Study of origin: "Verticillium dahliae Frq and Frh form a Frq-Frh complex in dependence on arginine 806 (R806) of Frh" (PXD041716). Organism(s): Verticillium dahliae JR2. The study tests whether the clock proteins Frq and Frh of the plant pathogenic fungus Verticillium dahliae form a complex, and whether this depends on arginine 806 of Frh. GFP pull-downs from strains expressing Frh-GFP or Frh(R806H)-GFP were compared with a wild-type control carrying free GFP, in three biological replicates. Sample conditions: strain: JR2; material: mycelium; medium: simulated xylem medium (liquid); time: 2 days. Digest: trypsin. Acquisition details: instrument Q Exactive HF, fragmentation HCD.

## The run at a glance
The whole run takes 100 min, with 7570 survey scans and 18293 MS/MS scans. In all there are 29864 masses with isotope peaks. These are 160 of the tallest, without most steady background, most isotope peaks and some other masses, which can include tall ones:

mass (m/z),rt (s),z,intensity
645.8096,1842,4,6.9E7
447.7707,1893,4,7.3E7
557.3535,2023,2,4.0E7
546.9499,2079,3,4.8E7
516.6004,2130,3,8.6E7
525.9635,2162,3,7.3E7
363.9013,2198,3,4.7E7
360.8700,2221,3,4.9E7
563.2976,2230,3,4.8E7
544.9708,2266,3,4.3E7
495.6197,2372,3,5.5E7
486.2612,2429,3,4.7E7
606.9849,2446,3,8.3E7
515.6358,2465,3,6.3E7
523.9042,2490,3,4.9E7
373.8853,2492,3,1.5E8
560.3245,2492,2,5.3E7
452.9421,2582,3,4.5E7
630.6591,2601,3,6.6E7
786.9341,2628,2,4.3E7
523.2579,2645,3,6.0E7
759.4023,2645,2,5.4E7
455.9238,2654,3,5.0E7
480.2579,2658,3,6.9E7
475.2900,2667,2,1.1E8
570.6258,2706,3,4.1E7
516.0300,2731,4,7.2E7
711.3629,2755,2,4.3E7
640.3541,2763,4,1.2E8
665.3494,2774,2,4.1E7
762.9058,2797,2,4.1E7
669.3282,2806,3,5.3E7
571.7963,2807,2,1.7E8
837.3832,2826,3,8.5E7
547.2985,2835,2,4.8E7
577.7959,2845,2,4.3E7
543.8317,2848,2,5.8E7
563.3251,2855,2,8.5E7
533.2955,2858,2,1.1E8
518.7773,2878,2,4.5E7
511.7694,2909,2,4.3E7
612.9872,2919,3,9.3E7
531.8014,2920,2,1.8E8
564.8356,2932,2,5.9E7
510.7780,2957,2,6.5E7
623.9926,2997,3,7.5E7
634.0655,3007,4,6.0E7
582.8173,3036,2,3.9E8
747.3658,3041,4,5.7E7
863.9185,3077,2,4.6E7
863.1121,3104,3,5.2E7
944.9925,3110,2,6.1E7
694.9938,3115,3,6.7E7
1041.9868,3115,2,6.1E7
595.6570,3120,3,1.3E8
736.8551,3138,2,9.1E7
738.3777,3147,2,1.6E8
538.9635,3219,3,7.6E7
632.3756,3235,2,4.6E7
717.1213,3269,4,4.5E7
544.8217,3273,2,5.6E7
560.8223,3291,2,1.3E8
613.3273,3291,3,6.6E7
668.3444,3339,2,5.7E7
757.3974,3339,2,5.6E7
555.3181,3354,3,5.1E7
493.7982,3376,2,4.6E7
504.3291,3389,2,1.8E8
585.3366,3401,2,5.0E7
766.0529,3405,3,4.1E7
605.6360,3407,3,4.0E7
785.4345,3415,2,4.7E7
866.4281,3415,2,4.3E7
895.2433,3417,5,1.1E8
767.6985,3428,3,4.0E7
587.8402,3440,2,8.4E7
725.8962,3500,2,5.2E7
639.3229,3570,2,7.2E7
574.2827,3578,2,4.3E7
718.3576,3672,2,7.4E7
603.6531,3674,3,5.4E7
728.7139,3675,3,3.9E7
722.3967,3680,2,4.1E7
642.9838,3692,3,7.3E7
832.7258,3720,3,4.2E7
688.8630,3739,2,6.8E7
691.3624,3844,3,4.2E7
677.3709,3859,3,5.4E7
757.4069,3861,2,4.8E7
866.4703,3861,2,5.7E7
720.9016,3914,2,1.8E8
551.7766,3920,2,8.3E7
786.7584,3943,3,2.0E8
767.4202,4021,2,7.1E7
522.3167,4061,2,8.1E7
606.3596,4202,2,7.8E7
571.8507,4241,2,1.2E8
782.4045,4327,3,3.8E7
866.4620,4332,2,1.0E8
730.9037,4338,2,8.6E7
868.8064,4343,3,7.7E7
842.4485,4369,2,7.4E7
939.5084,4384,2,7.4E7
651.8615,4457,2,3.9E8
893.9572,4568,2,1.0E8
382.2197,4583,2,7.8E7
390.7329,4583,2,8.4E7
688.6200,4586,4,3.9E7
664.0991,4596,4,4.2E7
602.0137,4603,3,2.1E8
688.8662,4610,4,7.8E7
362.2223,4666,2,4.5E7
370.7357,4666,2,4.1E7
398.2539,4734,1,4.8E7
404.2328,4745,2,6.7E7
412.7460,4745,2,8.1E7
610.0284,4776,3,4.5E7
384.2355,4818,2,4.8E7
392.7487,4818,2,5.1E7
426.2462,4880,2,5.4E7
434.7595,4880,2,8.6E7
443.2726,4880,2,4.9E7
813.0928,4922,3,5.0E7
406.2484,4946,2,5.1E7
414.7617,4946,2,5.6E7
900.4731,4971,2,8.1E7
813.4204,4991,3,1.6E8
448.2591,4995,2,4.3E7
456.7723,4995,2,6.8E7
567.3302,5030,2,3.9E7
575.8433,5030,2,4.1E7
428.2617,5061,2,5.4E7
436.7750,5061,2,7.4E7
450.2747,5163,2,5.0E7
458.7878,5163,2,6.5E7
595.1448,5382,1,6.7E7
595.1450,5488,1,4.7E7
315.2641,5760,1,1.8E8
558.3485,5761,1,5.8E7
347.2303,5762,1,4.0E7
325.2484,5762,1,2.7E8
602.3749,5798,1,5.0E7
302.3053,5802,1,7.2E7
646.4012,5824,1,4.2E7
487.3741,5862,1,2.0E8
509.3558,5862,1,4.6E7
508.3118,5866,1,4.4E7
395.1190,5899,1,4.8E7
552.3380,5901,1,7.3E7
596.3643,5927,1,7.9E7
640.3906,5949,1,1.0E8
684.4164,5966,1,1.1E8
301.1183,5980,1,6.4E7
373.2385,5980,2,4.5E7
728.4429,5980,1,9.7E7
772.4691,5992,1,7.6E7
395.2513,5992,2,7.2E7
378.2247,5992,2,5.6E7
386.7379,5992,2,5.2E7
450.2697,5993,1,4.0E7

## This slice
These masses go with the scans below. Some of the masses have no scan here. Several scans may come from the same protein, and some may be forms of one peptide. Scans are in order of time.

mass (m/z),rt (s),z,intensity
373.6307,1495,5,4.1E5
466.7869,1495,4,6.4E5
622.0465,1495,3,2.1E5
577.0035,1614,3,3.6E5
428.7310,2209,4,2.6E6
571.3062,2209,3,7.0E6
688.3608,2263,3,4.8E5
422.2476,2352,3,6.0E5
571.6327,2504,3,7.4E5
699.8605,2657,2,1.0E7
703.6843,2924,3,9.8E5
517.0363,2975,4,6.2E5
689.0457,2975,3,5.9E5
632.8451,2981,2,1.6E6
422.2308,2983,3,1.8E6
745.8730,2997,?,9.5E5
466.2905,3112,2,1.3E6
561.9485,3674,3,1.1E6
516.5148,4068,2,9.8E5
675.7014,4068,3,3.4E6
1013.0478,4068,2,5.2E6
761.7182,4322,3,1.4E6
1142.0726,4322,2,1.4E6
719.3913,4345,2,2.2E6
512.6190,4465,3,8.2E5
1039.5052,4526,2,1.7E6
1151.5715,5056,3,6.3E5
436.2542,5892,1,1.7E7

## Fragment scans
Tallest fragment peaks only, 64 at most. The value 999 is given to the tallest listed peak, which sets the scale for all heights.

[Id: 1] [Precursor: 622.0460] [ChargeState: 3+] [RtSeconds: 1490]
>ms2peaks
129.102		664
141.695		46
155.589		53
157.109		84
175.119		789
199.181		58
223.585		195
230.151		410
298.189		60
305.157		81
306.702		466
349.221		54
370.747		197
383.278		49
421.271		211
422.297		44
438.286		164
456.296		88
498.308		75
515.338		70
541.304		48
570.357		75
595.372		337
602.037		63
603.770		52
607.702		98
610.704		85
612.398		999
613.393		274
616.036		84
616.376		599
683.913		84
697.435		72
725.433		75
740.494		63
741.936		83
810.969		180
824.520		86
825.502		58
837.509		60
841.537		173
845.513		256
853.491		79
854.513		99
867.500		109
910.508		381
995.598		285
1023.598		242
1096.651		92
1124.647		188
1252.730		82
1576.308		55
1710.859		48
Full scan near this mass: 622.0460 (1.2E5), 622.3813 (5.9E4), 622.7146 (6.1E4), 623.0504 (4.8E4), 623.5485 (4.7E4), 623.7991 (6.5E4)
Interpreted peaks:
612.398,y5
175.119,y1
616.376,p-NH3³⁺
306.702,y5²⁺
230.151,int(TK)
910.508,b8
595.372,y5-NH3
995.598,a9
845.513,b15²⁺
1023.598,b9
421.271,y7²⁺
370.747,y6²⁺
1124.647,b10
810.969,y14-NH3²⁺
841.537,y7
438.286,int(PAIR)
867.500,y15-NH3²⁺
1096.651,a10
824.520,y7-NH3
157.109,y1-H2O
616.036,p-H2O³⁺
683.913,y12²⁺
1252.730,b11
853.491,b7
725.433,b6
498.308,b4
570.357,y10²⁺
697.435,a6
515.338,y4
740.494,y6
298.189,y5-NH3²⁺
199.181,a2
825.502,a7
383.278,b3
Peptide candidates:
* ILRDNIQGITKPAIRR, probability 99%
From: Histone H4 (BJF96_g1698, A0A2J8CDB3)

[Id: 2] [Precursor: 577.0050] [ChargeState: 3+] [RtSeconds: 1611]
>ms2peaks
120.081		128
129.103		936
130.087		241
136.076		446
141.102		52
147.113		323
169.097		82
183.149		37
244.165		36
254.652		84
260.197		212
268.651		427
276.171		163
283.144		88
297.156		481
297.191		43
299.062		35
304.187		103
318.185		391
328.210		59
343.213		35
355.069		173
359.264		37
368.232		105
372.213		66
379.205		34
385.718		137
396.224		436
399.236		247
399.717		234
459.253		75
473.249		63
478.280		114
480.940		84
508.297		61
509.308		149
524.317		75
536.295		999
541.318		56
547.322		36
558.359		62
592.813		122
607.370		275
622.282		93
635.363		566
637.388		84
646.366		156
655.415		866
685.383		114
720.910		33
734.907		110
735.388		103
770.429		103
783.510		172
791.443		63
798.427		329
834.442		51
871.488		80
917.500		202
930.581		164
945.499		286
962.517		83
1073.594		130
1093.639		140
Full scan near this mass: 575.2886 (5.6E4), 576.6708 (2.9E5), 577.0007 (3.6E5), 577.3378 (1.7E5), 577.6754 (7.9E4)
Interpreted peaks:
536.295,b4
129.103,y1-H2O
655.415,y6
635.363,b5
297.156,int(PAQ)
136.076,immonium Y
396.224,int(PAQV)
268.651,b4²⁺
318.185,b5²⁺
798.427,b6
147.113,y1
945.499,b7
607.370,a5
399.236,b3
130.087,y1-NH3
399.717,b6²⁺
260.197,y2
917.500,a7
783.510,y7
930.581,y8
276.171,int(FK)
509.308,int(PAQVI)
1093.639,y9
1073.594,b8
120.081,immonium F
734.907,b12²⁺
770.429,a6
169.097,int(PA)
473.249,b7²⁺
791.443,b13²⁺
558.359,y5
508.297,a4
328.210,y6²⁺
141.102,int(PA-CO)
297.191,int(KPA)
359.264,y3
547.322,y9²⁺
244.165,y4²⁺
720.910,y12-H2O²⁺
Peptide candidates:
* RLEHVYFKPAQVIK selected as M+1, probability 99%
From: Eukaryotic translation initiation factor 3 subunit C (NIP1, A0A366PA69)

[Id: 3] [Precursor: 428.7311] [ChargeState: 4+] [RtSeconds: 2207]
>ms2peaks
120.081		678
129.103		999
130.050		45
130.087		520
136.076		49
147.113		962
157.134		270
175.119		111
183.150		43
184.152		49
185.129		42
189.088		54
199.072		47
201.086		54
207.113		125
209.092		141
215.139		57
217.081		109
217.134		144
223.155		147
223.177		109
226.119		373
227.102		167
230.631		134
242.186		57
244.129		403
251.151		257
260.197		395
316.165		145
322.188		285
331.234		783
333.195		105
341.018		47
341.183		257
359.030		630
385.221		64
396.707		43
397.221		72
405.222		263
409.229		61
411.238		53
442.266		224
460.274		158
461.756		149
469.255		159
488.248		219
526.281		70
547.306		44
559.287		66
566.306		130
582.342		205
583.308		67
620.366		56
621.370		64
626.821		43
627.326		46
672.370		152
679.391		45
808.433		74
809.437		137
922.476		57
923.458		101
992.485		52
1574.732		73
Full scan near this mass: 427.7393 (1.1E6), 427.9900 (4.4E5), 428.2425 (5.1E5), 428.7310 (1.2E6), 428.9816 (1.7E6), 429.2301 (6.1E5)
Interpreted peaks:
129.103,y1-H2O
147.113,y1
331.234,y3
120.081,immonium F
130.087,y1-NH3
244.129,b2
260.197,y2
226.119,b2-H2O
322.188,int(ALH)
157.134,int(AL-CO)
405.222,b7²⁺
251.151,int(LH)
341.183,b3
442.266,y4-H2O
488.248,b4
227.102,b2-NH3
469.255,int(FALH)
460.274,y4
672.370,b6
461.756,b8²⁺
223.155,int(LH-CO)
316.165,int(PFA)
809.437,b7
566.306,int(PFALH)
217.081,int(SE)
526.281,b9²⁺
583.308,b10²⁺
559.287,b5
242.186,y2-H2O
189.088,int(SE-CO)
201.086,int(EA)
199.072,int(SE-H2O)
627.326,b11²⁺ iso1
679.391,int(PFALHL)
547.306,y5
626.821,b11²⁺
396.707,b7-NH3²⁺
185.129,int(AL)
Peptide candidates:
* KDPFALHLENSEALK, probability 99%
From: Uncharacterized protein (BJF96_g3278, A0AA44WLC8)

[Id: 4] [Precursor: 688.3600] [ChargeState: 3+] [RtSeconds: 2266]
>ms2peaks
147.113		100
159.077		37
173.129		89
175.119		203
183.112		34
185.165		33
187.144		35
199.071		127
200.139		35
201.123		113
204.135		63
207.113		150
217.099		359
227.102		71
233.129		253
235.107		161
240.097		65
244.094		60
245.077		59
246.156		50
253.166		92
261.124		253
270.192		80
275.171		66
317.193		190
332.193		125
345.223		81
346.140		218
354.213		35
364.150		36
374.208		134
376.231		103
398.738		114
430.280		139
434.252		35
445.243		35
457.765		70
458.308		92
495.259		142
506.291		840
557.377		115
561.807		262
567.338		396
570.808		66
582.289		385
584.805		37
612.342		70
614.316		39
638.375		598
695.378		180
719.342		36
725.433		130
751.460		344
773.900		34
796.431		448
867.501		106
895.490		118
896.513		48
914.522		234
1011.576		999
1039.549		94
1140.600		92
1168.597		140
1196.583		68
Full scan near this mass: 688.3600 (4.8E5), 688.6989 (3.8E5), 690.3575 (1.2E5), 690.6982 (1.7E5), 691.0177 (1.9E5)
Interpreted peaks:
796.431,y8
582.289,y6
175.119,b3-H2O²⁺
695.378,y7
495.259,y5
1168.597,b12
725.433,b7
332.193,y4
895.490,y9
398.738,b8²⁺
867.501,b9
147.113,y1
1039.549,b11
253.166,b2-NH3
1140.600,a12
270.192,b2
612.342,b6
1196.583,y12
275.171,y3
204.135,y2
244.094,int(AGD)
584.805,b12²⁺
354.213,b7-H2O²⁺
434.252,b9²⁺
Peptide candidates:
* LRPGSTLAAGDEVTISYGAGK, probability 99%
From: SET domain-containing protein (BJF96_g2555, A0AA45APH9)

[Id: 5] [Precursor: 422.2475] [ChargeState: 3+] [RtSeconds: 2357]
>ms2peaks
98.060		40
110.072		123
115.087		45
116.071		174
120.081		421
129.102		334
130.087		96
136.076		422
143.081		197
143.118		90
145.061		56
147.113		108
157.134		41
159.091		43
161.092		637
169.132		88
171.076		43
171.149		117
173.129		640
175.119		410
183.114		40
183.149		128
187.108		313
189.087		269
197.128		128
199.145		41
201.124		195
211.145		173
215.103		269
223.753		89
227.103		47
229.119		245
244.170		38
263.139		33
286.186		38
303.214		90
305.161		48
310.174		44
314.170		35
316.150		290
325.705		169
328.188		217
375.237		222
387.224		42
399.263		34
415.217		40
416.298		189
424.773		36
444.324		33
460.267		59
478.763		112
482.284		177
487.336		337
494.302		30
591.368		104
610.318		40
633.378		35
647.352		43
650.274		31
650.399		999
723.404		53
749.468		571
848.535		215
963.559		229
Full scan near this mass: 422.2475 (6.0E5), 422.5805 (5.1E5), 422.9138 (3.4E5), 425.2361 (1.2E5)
Interpreted peaks:
650.399,y5
173.129,int(SL-CO)
161.092,a2
749.468,y6
136.076,immonium Y
175.119,y1
487.336,y4
187.108,int(DV-CO)
316.150,int(SLD)
215.103,int(DV)
189.087,b2
229.119,int(LD)
963.559,y8
375.237,y6²⁺
328.188,int(LDV)
848.535,y7
201.124,int(SL)
416.298,y3
482.284,y8²⁺
325.705,y5²⁺
171.149,int(VV-CO)
303.214,y2
171.076,b2-H2O
199.145,int(VV)
415.217,int(SLDV)
183.114,int(SL-H2O)
286.186,y2-NH3
244.170,y4²⁺
424.773,y7²⁺
633.378,y5-NH3
314.170,int(DVV)
263.139,int(VY)
Peptide candidates:
* TSLDVVYALKR, probability 99%
From: Histone H4 (BJF96_g1698, A0A2J8CDB3)

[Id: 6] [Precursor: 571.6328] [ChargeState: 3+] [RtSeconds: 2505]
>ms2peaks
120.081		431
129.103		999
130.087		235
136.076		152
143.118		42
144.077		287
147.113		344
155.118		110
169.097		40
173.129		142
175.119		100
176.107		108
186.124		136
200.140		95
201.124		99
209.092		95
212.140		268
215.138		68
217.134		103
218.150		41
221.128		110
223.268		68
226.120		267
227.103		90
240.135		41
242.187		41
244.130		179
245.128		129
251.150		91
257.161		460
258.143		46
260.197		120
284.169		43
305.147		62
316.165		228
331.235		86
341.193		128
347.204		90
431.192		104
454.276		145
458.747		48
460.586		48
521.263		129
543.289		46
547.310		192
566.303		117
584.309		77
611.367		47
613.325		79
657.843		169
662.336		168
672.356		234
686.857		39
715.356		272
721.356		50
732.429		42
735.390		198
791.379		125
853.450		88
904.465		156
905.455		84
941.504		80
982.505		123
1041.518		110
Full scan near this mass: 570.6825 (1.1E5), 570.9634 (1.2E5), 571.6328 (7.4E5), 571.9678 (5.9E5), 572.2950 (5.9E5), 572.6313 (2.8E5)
Compared with scan 3, this peptide measures about 0.98 Da heavier. The peaks in common include that scan's b2, y1, y2, y3 and y5.
Interpreted peaks:
129.103,y1-H2O
120.081,immonium F
147.113,y1
226.120,b2-H2O
130.087,y1-NH3
316.165,int(PFA)
735.390,y13²⁺
547.310,y5
244.130,b2
662.336,y6
904.465,y8
521.263,y9²⁺
791.379,y7
260.197,y2
1041.518,y9
431.192,int(DPFA)
227.103,b2-NH3
331.235,y3
613.325,y11²⁺
242.187,y2-H2O
686.857,y12²⁺
Peptide candidates:
* KDPFALHLEN(+0.98)SEALK, probability 99%
From: Uncharacterized protein (BJF96_g3278, A0AA44WLC8)

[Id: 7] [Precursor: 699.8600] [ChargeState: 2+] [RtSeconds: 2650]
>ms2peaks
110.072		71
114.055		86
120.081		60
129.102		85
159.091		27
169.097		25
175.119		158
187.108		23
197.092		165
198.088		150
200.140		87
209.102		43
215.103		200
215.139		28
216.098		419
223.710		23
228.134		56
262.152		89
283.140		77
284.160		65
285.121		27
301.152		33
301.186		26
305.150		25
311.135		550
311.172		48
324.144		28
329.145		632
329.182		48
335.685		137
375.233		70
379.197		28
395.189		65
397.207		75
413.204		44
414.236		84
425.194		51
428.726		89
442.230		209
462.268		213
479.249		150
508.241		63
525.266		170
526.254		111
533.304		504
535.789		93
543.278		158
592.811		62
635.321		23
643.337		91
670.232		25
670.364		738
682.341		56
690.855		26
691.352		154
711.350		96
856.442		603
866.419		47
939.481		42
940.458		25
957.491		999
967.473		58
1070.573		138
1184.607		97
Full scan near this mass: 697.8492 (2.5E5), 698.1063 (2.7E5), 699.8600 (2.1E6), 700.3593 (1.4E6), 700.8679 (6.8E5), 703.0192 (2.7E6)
Interpreted peaks:
957.491,y8
670.364,y6
329.145,b3
856.442,y7
311.135,b3-H2O
533.304,y5
216.098,int(TN)
462.268,y4
442.230,b4
215.103,b2
525.266,b5-H2O
197.092,b2-H2O
175.119,y1
543.278,b5
691.352,p-NH3²⁺
479.249,y8²⁺
198.088,int(TN-H2O)
1070.573,y9
335.685,y6²⁺
526.254,b5-NH3
1184.607,y10
711.350,b6-H2O
535.789,y9²⁺
643.337,y11²⁺
428.726,y7²⁺
262.152,y2
200.140,int(NI-CO)
114.055,b1
414.236,a4
110.072,immonium H
375.233,y3
592.811,y10²⁺
228.134,int(NI)
425.194,b7-NH3²⁺
311.172,int(TNI-H2O)
329.182,int(TNI)
866.419,b7
209.102,int(HA)
939.481,y8-H2O
301.152,a3
215.139,int(IT)
324.144,int(WH)
159.091,immonium W
690.855,p-H2O²⁺
940.458,y8-NH3
187.108,a2
Peptide candidates:
* (+42.01)-ATNITWHASLSR, probability 99%
From: Adenylyl-sulfate kinase (BJF96_g7564, A0A2J8BWN4)

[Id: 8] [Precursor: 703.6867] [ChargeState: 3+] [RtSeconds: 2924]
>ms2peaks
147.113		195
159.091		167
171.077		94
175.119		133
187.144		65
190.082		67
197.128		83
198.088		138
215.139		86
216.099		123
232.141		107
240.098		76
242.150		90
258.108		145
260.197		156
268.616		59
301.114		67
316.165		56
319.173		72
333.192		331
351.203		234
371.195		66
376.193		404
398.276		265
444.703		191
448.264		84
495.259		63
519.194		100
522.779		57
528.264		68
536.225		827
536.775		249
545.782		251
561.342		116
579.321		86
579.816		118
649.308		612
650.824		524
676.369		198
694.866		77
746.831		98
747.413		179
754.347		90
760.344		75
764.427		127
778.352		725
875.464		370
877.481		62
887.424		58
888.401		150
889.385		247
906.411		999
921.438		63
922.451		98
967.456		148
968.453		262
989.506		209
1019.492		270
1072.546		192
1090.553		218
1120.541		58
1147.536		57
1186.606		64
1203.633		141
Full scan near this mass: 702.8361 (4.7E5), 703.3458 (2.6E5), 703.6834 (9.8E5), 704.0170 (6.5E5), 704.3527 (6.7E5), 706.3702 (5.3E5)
Interpreted peaks:
906.411,y8
536.225,y5
778.352,y7
649.308,y6
376.193,y4
875.464,b8
1019.492,y9
398.276,b4
545.782,b10²⁺
536.775,b10-H2O²⁺
889.385,y8-NH3
1090.553,b10
989.506,b9
676.369,b6
1072.546,b10-H2O
444.703,y8-H2O²⁺
888.401,y8-H2O
258.108,int(QE)
1203.633,b11
198.088,int(NT-H2O)
175.119,y1
216.099,int(NT)
561.342,b5
232.141,y2
519.194,y5-NH3
242.150,int(LQ)
215.139,int(TL)
197.128,int(TL-H2O)
240.098,int(QE-H2O)
760.344,y7-H2O
319.173,y3
371.195,int(LQE)
187.144,int(TL-CO)
1186.606,b11-NH3
495.259,b9²⁺
268.616,y5²⁺
887.424,b16-NH3²⁺
1120.541,y10
Peptide candidates:
* KGLVYDAQNTLQEIC(+57.02)GSGR, probability 99%
From: Eukaryotic translation initiation factor 3 subunit C (NIP1, A0A366PA69)

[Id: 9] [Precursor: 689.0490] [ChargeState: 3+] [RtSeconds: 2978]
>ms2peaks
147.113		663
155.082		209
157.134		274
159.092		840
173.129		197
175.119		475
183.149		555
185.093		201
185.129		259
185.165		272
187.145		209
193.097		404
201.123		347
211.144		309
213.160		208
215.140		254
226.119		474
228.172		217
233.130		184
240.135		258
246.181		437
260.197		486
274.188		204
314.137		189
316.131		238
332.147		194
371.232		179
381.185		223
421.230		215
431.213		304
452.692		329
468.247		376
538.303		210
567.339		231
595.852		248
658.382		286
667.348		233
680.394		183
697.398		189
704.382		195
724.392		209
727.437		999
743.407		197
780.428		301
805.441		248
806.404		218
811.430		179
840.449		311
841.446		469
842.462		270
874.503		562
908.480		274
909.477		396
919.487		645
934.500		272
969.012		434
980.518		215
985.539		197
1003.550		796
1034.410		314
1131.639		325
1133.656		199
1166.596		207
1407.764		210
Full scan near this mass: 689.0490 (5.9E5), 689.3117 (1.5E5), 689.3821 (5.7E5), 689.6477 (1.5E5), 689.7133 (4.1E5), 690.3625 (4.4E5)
Interpreted peaks:
727.437,y6
1003.550,y8
147.113,y1
919.487,y15²⁺
874.503,y7
260.197,y2
969.012,y16²⁺
468.247,int(PQLE)
1131.639,y9
211.144,b2-NH3
431.213,int(VTTE)
658.382,b6
934.500,b8
805.441,b7
228.172,b2
1407.764,y11
985.539,y8-H2O
704.382,y11²⁺
332.147,int(TTE)
314.137,int(TTE-H2O)
371.232,y3-H2O
Peptide candidates:
* KVTTEVFEKEFPQLEIK, probability 99%
From: 3-isopropylmalate dehydrogenase (BJF96_g4458, A0AA44WK55)

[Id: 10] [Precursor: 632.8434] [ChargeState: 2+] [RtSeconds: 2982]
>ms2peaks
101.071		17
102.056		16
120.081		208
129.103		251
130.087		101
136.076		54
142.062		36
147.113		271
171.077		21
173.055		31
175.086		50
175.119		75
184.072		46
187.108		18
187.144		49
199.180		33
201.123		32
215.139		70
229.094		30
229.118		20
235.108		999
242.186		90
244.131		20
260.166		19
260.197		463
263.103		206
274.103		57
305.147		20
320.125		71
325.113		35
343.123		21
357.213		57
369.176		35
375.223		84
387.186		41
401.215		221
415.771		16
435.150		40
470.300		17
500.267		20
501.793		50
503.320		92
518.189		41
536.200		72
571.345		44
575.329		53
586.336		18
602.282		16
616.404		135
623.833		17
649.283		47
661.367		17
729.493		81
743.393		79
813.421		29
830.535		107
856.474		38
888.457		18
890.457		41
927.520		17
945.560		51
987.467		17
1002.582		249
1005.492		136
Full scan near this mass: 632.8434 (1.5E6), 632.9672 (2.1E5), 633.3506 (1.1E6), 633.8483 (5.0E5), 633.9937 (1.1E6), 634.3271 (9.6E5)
Interpreted peaks:
235.108,a2
260.197,y2
147.113,y1
129.103,y1-H2O
1002.582,y9
120.081,immonium F
263.103,b2
1005.492,b9
616.404,y5
830.535,y7
130.087,y1-NH3
503.320,y4
242.186,y2-H2O
375.223,y3
729.493,y6
536.200,b5
320.125,b3
215.139,int(TI)
274.103,int(GDT)
357.213,y3-H2O
575.329,y10²⁺
945.560,y8
501.793,y9²⁺
187.144,int(TI-CO)
649.283,b6
387.186,int(GDTI)
890.457,b8
518.189,b5-H2O
435.150,b4
201.123,int(DI-CO)
173.055,int(GD)
229.118,int(DI)
244.131,int(KD)
470.300,int(IIKD)
623.833,p-H2O²⁺
415.771,y7²⁺
Peptide candidates:
* DFGDTIIKDIK, probability 99%
From: Endothelin-converting enzyme (BJF96_g6843, A0A444RT65)

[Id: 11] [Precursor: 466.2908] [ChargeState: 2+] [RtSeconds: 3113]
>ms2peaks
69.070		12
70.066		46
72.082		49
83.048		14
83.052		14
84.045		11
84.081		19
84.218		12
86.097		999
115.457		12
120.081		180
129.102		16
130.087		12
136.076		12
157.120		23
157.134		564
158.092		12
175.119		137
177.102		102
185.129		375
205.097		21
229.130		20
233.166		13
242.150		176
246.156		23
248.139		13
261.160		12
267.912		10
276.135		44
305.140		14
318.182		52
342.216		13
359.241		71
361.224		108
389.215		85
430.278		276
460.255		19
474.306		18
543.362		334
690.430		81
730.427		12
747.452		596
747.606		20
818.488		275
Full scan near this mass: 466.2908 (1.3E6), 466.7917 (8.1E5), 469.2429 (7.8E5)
Interpreted peaks:
86.097,immonium L/I
747.452,y7
157.134,a2
185.129,b2
543.362,y5
430.278,y4
818.488,y8
120.081,immonium F
242.150,b3
175.119,y1
361.224,a4
177.102,int(GF-CO)
389.215,b4
690.430,y6
359.241,y3
318.182,int(GFL)
276.135,int(AGF)
246.156,y2
205.097,int(GF)
229.130,y2-NH3
342.216,y3-NH3
233.166,int(FL-CO)
158.092,y1-NH3
730.427,y7-NH3
261.160,int(FL)
Peptide candidates:
* LAGFLAIAR, probability 99%
From: 3-isopropylmalate dehydrogenase (BJF96_g4458, A0AA44WK55)

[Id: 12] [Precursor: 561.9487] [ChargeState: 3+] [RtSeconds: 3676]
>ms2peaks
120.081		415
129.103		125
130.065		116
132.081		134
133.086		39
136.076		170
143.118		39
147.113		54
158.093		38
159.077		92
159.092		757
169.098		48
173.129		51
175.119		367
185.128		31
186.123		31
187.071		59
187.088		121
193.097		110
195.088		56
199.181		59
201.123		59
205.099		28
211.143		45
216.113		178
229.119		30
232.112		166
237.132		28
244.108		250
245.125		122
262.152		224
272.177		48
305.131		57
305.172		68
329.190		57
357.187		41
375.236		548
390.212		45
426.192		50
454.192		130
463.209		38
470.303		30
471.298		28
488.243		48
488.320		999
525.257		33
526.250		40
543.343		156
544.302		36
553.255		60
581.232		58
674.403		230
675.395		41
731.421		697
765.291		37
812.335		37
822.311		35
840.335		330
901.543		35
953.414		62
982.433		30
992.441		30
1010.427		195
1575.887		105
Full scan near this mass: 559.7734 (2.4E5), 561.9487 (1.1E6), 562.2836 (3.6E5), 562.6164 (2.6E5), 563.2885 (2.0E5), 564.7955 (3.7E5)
Interpreted peaks:
488.320,y4
159.092,immonium W
731.421,y6
375.236,y3
175.119,y1
840.335,b8
244.108,int(GW)
674.403,y5
262.152,y2
1010.427,b10
216.113,int(GW-CO)
232.112,a2
454.192,b4
245.125,y2-NH3
953.414,b9
553.255,b5
201.123,int(LS)
329.190,y5-NH3²⁺
195.088,int(GH)
173.129,int(LS-CO)
426.192,a4
158.093,y1-NH3
765.291,b7-H2O
812.335,a8
901.543,y8
822.311,b8-H2O
470.303,y4-H2O
992.441,b10-H2O
471.298,y4-NH3
Peptide candidates:
* C(+57.02)VGHVDDGLGWLLSR, probability 99%
From: Endothelin-converting enzyme (BJF96_g6843, A0A444RT65)

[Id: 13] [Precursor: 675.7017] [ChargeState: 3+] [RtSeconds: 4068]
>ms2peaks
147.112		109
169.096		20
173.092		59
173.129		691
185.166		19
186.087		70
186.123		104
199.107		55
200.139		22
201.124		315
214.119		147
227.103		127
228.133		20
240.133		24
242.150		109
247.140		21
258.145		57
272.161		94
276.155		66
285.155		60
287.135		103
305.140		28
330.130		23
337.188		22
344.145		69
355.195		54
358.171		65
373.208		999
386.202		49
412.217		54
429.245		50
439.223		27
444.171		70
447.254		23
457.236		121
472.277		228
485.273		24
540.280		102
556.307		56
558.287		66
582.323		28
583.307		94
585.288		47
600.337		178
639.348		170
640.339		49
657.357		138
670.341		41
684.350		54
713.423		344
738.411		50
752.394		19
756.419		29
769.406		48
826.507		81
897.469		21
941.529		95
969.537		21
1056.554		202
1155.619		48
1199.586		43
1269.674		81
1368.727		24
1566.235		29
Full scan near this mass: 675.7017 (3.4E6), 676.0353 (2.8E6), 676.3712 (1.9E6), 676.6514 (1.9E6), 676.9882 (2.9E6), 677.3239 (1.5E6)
Interpreted peaks:
373.208,b4
173.129,a2
713.423,y6
201.124,b2
472.277,y4
1056.554,y9
600.337,y5
639.348,b7-H2O
214.119,int(VN)
657.357,b7
227.103,int(PE)
242.150,int(LQ)
147.112,y1
186.123,int(VN-CO)
287.135,int(TGQ)
540.280,b6-H2O
941.529,y8
272.161,b3
583.307,y5-NH3
826.507,y7
1269.674,y11
444.171,int(NVDD)
186.087,int(GQ)
344.145,int(DDI)
558.287,b6
276.155,y2
358.171,int(ATGQ)
285.155,int(GQV)
173.092,int(AT)
258.145,y2-H2O
199.107,int(PE-CO)
355.195,b4-H2O
412.217,b5-H2O
738.411,b8-H2O
640.339,b7-NH3
386.202,int(TGQV)
1155.619,y10
1199.586,b12
756.419,b8
582.323,y5-H2O
1368.727,y12
330.130,int(VDD)
200.139,int(QV-CO)
969.537,b10
228.133,int(QV)
Peptide candidates:
* SIATGQVVNVDDILQVPEK, probability 99%
From: Uncharacterized protein (BJF96_g3278, A0AA44WLC8)

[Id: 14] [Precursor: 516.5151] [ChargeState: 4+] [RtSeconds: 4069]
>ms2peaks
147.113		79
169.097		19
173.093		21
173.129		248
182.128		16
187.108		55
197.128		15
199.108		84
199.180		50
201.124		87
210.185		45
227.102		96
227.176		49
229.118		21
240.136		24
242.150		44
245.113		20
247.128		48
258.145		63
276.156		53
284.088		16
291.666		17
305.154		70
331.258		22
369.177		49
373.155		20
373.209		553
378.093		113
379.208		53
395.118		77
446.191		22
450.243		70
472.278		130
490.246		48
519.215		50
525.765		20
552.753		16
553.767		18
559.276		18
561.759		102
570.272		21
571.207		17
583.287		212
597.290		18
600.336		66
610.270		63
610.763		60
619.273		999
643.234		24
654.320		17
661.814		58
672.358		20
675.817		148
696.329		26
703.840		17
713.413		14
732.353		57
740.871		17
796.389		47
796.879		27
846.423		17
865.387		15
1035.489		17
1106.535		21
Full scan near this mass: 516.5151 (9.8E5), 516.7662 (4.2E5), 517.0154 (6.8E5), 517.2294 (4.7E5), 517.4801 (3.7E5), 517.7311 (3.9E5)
Compared with scan 13, this peptide measures about 37.95 Da heavier. Recurring here: scan 13's b2, b4, y1, y2, y4, y5 and y6.
Interpreted peaks:
373.209,b4
173.129,a2
472.278,y4
201.124,b2
147.113,y1
600.336,y5
258.145,y2-H2O
187.108,y3²⁺
276.156,y2
490.246,y8²⁺
597.290,y10²⁺
654.320,y11²⁺
703.840,y12²⁺
291.666,y5-H2O²⁺
713.413,y6
Peptide candidates:
* SIATGQVVNVDDILQVPEK with a calcium ion in place of two protons (+37.947 Da) (unlocalised), probability 90%
From: Uncharacterized protein (BJF96_g3278, A0AA44WLC8)

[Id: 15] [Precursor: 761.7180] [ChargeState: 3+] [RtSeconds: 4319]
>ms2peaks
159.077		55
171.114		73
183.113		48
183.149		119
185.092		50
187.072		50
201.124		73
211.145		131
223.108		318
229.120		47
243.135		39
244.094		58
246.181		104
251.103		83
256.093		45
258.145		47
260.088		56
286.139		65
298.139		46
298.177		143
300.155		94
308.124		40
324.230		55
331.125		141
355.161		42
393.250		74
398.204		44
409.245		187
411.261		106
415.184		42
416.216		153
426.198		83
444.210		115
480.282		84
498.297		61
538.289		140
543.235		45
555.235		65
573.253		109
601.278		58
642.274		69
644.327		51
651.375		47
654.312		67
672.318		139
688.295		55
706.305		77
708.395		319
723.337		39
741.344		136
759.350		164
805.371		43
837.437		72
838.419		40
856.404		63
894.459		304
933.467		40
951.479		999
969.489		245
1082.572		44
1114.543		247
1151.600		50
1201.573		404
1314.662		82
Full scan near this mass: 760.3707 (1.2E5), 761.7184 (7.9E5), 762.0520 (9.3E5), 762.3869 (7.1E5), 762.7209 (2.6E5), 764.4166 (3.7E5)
Interpreted peaks:
951.479,y9
1201.573,y11
708.395,y6
223.108,int(SY-CO)
894.459,y8
1114.543,y10
969.489,b10
409.245,y3
759.350,b8
416.216,a5
298.177,int(SPL)
331.125,b4
538.289,y4
672.318,b7
741.344,b8-H2O
211.145,int(PL)
183.149,int(PL-CO)
444.210,b5
573.253,b6
411.261,int(SPLI)
246.181,y2
300.155,int(GIE)
251.103,int(SY)
426.198,b5-H2O
1314.662,y12
171.114,int(GI)
201.124,int(IS)
837.437,y7
654.312,b7-H2O
286.139,int(DGI)
555.235,b6-H2O
856.404,b9
244.094,int(GGE)
260.088,int(SDG)
324.230,int(PLI)
159.077,b2
644.327,a7
1151.600,b12-H2O
187.072,int(GE)
185.092,int(SP)
183.113,int(IS-H2O)
229.120,int(EV)
651.375,y5
256.093,b3-H2O
1082.572,b11
415.184,int(DGIE)
308.124,int(SYG)
933.467,y9-H2O
243.135,int(IE)
Peptide candidates:
* ASDGIEVSPLISYGGEGLEYVK, probability 99%
From: UDP-N-acetylglucosamine diphosphorylase (BJF96_g807, A0A2J8F5S4)

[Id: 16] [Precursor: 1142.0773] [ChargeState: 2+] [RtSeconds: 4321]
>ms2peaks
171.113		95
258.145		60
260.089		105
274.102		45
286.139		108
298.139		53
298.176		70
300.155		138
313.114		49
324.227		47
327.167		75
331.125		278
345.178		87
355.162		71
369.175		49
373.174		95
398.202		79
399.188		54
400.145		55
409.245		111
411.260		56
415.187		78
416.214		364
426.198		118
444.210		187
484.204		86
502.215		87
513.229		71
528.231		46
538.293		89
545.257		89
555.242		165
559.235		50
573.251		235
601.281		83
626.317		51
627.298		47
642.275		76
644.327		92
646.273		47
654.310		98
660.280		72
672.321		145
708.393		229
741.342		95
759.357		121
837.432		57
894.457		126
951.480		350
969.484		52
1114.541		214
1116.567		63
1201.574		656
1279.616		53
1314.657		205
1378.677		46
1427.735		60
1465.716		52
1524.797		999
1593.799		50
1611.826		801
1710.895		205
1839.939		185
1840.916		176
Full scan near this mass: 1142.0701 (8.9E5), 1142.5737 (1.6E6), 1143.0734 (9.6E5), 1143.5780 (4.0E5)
Same neutral mass as scan 15, in a different charge state and at about the same time. Shared peaks include scan 15's y4, y6, y7, y8, y9, y10, y11 and y12.
Interpreted peaks:
1524.797,y14
1611.826,y15
1201.574,y11
416.214,a5
951.480,y9
331.125,b4
573.251,b6
708.393,y6
1114.541,y10
1314.657,y12
1710.895,y16
444.210,b5
1839.939,y17
555.242,b6-H2O
672.321,b7
300.155,int(GIE)
894.457,y8
759.357,b8
426.198,b5-H2O
409.245,y3
286.139,int(DGI)
260.089,int(SDG)
654.310,b7-H2O
373.174,int(SDGI)
171.113,int(GI)
741.342,b8-H2O
644.327,a7
545.257,a6
538.293,y4
298.176,int(SPL)
1427.735,y13
837.432,y7
411.260,int(SPLI)
969.484,b10
313.114,b4-H2O
324.227,int(PLI)
274.102,b3
Peptide candidates:
* ASDGIEVSPLISYGGEGLEYVK, probability 99%
From: UDP-N-acetylglucosamine diphosphorylase (BJF96_g807, A0A2J8F5S4)

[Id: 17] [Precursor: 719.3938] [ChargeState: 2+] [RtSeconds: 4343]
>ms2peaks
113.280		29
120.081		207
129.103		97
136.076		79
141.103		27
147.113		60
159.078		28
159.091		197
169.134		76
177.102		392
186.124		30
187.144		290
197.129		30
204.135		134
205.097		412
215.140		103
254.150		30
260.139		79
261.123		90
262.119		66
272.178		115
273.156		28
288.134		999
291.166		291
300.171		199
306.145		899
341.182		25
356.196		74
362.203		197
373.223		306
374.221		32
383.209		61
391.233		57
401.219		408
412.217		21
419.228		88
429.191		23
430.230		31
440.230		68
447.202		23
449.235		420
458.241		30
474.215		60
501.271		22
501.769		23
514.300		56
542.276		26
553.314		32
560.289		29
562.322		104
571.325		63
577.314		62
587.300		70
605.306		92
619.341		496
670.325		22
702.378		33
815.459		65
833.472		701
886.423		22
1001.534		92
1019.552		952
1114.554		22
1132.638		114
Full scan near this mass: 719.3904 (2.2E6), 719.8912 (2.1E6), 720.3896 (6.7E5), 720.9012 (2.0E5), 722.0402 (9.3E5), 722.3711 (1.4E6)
Interpreted peaks:
288.134,b3-H2O
1019.552,y10
306.145,b3
833.472,y9
619.341,y7
449.235,y5
205.097,b2
401.219,b4-H2O
177.102,a2
291.166,y3
187.144,int(TI-CO)
120.081,immonium F
300.171,int(IW)
362.203,y4
159.091,immonium W
204.135,y2
1132.638,y11
562.322,y6
215.140,int(TI)
129.103,y1-H2O
605.306,b5
1001.534,y10-H2O
419.228,b4
587.300,b5-H2O
815.459,y9-H2O
577.314,a5
147.113,y1
391.233,a4
514.300,int(TIWL)
702.378,y8-H2O
458.241,int(WLTG)
186.124,y2-H2O
197.129,int(TI-H2O)
159.078,int(TG)
273.156,y3-H2O
501.769,y10-NH3²⁺
501.271,y10-H2O²⁺
Peptide candidates:
* GFTIWLTGLSASGK, probability 99%
From: Adenylyl-sulfate kinase (BJF96_g7564, A0A2J8BWN4)

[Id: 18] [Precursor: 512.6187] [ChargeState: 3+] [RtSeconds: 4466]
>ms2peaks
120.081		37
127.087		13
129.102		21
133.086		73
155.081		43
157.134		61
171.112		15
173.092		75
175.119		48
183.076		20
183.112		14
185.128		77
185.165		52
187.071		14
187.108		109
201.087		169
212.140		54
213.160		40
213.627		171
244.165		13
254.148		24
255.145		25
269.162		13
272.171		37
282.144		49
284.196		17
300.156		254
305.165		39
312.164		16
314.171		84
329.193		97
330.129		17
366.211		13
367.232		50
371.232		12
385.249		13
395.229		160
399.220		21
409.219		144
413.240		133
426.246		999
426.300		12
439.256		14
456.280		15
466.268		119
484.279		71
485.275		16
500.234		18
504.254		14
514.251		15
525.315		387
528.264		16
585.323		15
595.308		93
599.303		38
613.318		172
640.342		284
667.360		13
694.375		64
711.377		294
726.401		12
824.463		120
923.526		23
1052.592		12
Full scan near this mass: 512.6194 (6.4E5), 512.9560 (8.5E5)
Interpreted peaks:
426.246,y4
525.315,y5
711.377,y7
640.342,y6
300.156,b3
613.318,b6
213.627,y4²⁺
201.087,b2
395.229,b4-H2O
409.219,y4-NH3
413.240,b4
824.463,y8
466.268,b5-H2O
329.193,y3
595.308,b6-H2O
314.171,int(LAE)
185.128,int(LA)
173.092,a2
484.279,b5
694.375,b7-H2O
157.134,int(LA-CO)
185.165,int(VL-CO)
282.144,b3-H2O
175.119,y1
155.081,int(PG)
213.160,int(VL)
272.171,y2
255.145,y2-NH3
254.148,int(VPG)
923.526,y9
183.076,b2-H2O
284.196,int(AVL)
312.164,y3-NH3
456.280,a5
171.112,int(AV)
585.323,a6
187.071,int(AD)
127.087,int(PG-CO)
Peptide candidates:
* EAVLAEVLADVPGPR, probability 99%
From: Glutathione S-transferase kappa (BJF96_g9173, A0AA44WB96)

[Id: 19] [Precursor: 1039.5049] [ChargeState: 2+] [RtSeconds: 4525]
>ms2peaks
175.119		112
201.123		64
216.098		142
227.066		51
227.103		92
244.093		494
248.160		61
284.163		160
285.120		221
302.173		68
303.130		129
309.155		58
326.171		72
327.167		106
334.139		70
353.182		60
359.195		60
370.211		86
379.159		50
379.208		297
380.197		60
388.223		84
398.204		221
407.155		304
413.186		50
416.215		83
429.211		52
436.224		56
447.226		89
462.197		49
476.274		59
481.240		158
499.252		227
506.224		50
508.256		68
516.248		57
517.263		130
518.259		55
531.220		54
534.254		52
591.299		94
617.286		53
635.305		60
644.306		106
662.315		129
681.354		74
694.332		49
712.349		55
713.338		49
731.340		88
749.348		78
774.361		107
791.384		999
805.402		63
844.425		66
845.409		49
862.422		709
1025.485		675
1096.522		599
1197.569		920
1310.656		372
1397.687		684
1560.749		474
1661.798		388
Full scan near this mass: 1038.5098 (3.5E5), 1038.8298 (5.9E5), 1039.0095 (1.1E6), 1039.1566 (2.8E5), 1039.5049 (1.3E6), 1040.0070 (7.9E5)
Interpreted peaks:
791.384,y6
1197.569,y10
862.422,y7
1397.687,y12
1025.485,y8
1096.522,y9
1560.749,y13
1661.798,y14
1310.656,y11
379.208,y3
499.252,b6-H2O
285.120,b4-H2O
398.204,b5-H2O
284.163,int(SLT-H2O)
216.098,b3
517.263,b6
303.130,b4
662.315,b7-H2O
175.119,y1
774.361,y6-NH3
416.215,b5
749.348,b8-H2O
334.139,int(EGF)
508.256,y4
302.173,int(SLT)
201.123,int(SL)
694.332,y5
Peptide candidates:
* SGASLTYSLTAYAPWEGFR selected as M+1, probability 99%
From: Uncharacterized protein (BJF96_g3278, A0AA44WLC8)

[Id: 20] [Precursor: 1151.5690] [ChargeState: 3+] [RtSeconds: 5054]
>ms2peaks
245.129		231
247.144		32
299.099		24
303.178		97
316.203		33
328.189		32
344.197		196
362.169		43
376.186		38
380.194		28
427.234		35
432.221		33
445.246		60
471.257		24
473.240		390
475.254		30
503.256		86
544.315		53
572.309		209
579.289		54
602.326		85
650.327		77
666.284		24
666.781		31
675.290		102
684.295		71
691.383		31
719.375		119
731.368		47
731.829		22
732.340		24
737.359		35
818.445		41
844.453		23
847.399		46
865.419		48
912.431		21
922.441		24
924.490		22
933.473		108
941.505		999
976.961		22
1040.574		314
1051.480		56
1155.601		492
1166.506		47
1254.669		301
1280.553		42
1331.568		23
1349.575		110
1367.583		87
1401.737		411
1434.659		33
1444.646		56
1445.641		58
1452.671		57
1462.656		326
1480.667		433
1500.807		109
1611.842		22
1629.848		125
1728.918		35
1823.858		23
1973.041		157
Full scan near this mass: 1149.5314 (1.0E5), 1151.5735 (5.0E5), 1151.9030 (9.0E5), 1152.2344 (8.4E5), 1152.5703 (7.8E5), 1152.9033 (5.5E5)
Interpreted peaks:
941.505,y8
1155.601,y10
1480.667,b14
1401.737,y12
473.240,int(PFVE)
1462.656,b14-H2O
1040.574,y9
1254.669,y11
245.129,int(PF)
572.309,int(PFVEV)
344.197,int(PFV)
1973.041,y17
1629.848,y14
719.375,int(PFVEVF)
1349.575,b13-H2O
1500.807,y13
675.290,b13-H2O²⁺
303.178,y2
1367.583,b13
503.256,y4
602.326,y5
650.327,b6
684.295,b13²⁺
445.246,int(SIPF)
1452.671,a14
1051.480,b10
579.289,b5
865.419,b8
1166.506,b11
731.368,y6
847.399,b8-H2O
362.169,int(FVD)
1280.553,b12
376.186,int(FVE)
737.359,b7
1728.918,y15
432.221,y3
328.189,int(VEV)
247.144,int(FV)
475.254,int(FVEV)
380.194,b3
922.441,b9
471.257,y8²⁺
1823.858,b17
844.453,y7
731.829,b14-H2O²⁺
1611.842,y14-H2O
976.961,b18²⁺
912.431,b17²⁺
Peptide candidates:
* ELHAQASQGEDNSIPFVEVFVDVPLEVAEQR, probability 99%
From: Adenylyl-sulfate kinase (BJF96_g7564, A0A2J8BWN4)

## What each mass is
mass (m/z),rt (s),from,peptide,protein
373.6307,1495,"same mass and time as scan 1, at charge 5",ILRDNIQGITKPAIRR,Histone H4 (A0A2J8CDB3)
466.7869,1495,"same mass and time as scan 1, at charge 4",ILRDNIQGITKPAIRR,Histone H4 (A0A2J8CDB3)
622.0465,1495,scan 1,ILRDNIQGITKPAIRR,Histone H4 (A0A2J8CDB3)
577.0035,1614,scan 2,RLEHVYFKPAQVIK selected as M+1,NIP1
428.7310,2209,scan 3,KDPFALHLENSEALK,Uncharacterized protein (A0AA44WLC8)
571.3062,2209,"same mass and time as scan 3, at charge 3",KDPFALHLENSEALK,Uncharacterized protein (A0AA44WLC8)
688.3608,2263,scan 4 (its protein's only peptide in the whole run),LRPGSTLAAGDEVTISYGAGK,SET domain-containing protein (A0AA45APH9) (rests on one peptide)
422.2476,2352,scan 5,TSLDVVYALKR,Histone H4 (A0A2J8CDB3)
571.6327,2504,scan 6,KDPFALHLEN(+0.98)SEALK,Uncharacterized protein (A0AA44WLC8)
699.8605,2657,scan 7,(+42.01)-ATNITWHASLSR,Adenylyl-sulfate kinase (A0A2J8BWN4)
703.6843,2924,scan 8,KGLVYDAQNTLQEIC(+57.02)GSGR,NIP1
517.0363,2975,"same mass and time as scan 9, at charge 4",KVTTEVFEKEFPQLEIK,3-isopropylmalate dehydrogenase (A0AA44WK55)
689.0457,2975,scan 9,KVTTEVFEKEFPQLEIK,3-isopropylmalate dehydrogenase (A0AA44WK55)
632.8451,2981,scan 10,DFGDTIIKDIK,Endothelin-converting enzyme (A0A444RT65)
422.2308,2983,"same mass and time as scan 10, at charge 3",DFGDTIIKDIK,Endothelin-converting enzyme (A0A444RT65)
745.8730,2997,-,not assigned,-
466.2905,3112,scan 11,LAGFLAIAR,3-isopropylmalate dehydrogenase (A0AA44WK55)
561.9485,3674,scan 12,C(+57.02)VGHVDDGLGWLLSR,Endothelin-converting enzyme (A0A444RT65)
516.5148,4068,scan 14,"SIATGQVVNVDDILQVPEK and a calcium ion in place of two protons (+37.947 Da), position not fixed by the fragments",Uncharacterized protein (A0AA44WLC8)
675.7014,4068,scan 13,SIATGQVVNVDDILQVPEK,Uncharacterized protein (A0AA44WLC8)
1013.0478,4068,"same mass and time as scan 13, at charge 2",SIATGQVVNVDDILQVPEK,Uncharacterized protein (A0AA44WLC8)
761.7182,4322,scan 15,ASDGIEVSPLISYGGEGLEYVK,UDP-N-acetylglucosamine diphosphorylase (A0A2J8F5S4)
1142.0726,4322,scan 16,ASDGIEVSPLISYGGEGLEYVK,UDP-N-acetylglucosamine diphosphorylase (A0A2J8F5S4)
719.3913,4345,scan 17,GFTIWLTGLSASGK,Adenylyl-sulfate kinase (A0A2J8BWN4)
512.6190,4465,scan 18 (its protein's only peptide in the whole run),EAVLAEVLADVPGPR,Glutathione S-transferase kappa (A0AA44WB96) (rests on one peptide)
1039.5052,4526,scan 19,SGASLTYSLTAYAPWEGFR selected as M+1,Uncharacterized protein (A0AA44WLC8)
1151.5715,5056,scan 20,ELHAQASQGEDNSIPFVEVFVDVPLEVAEQR,Adenylyl-sulfate kinase (A0A2J8BWN4)
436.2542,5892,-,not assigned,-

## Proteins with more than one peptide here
- Scans 1 and 5: 2 peptides of Histone H4 (BJF96_g1698, A0A2J8CDB3). These scans cover residues 22-37 and 83-93 of its 103 residues.
- Scans 2 and 8: 2 peptides of Eukaryotic translation initiation factor 3 subunit C (NIP1, A0A366PA69). These scans cover residues 443-456 and 561-579 of its 872 residues.
- Scans 3, 6, 13, 14 and 19: 3 peptides of Uncharacterized protein (BJF96_g3278, A0AA44WLC8). These scans cover residues 245-259, 296-314 and 414-432 of its 432 residues.
- Scans 7, 17 and 20: 3 peptides of Adenylyl-sulfate kinase (BJF96_g7564, A0A2J8BWN4). These scans cover residues 2-13, 24-37 and 116-146 of its 211 residues.
- Scans 9 and 11: 2 peptides of 3-isopropylmalate dehydrogenase (BJF96_g4458, A0AA44WK55). These scans cover residues 173-181 and 203-219 of its 366 residues.
- Scans 10 and 12: 2 peptides of Endothelin-converting enzyme (BJF96_g6843, A0A444RT65). These scans cover residues 403-417 and 430-440 of its 741 residues.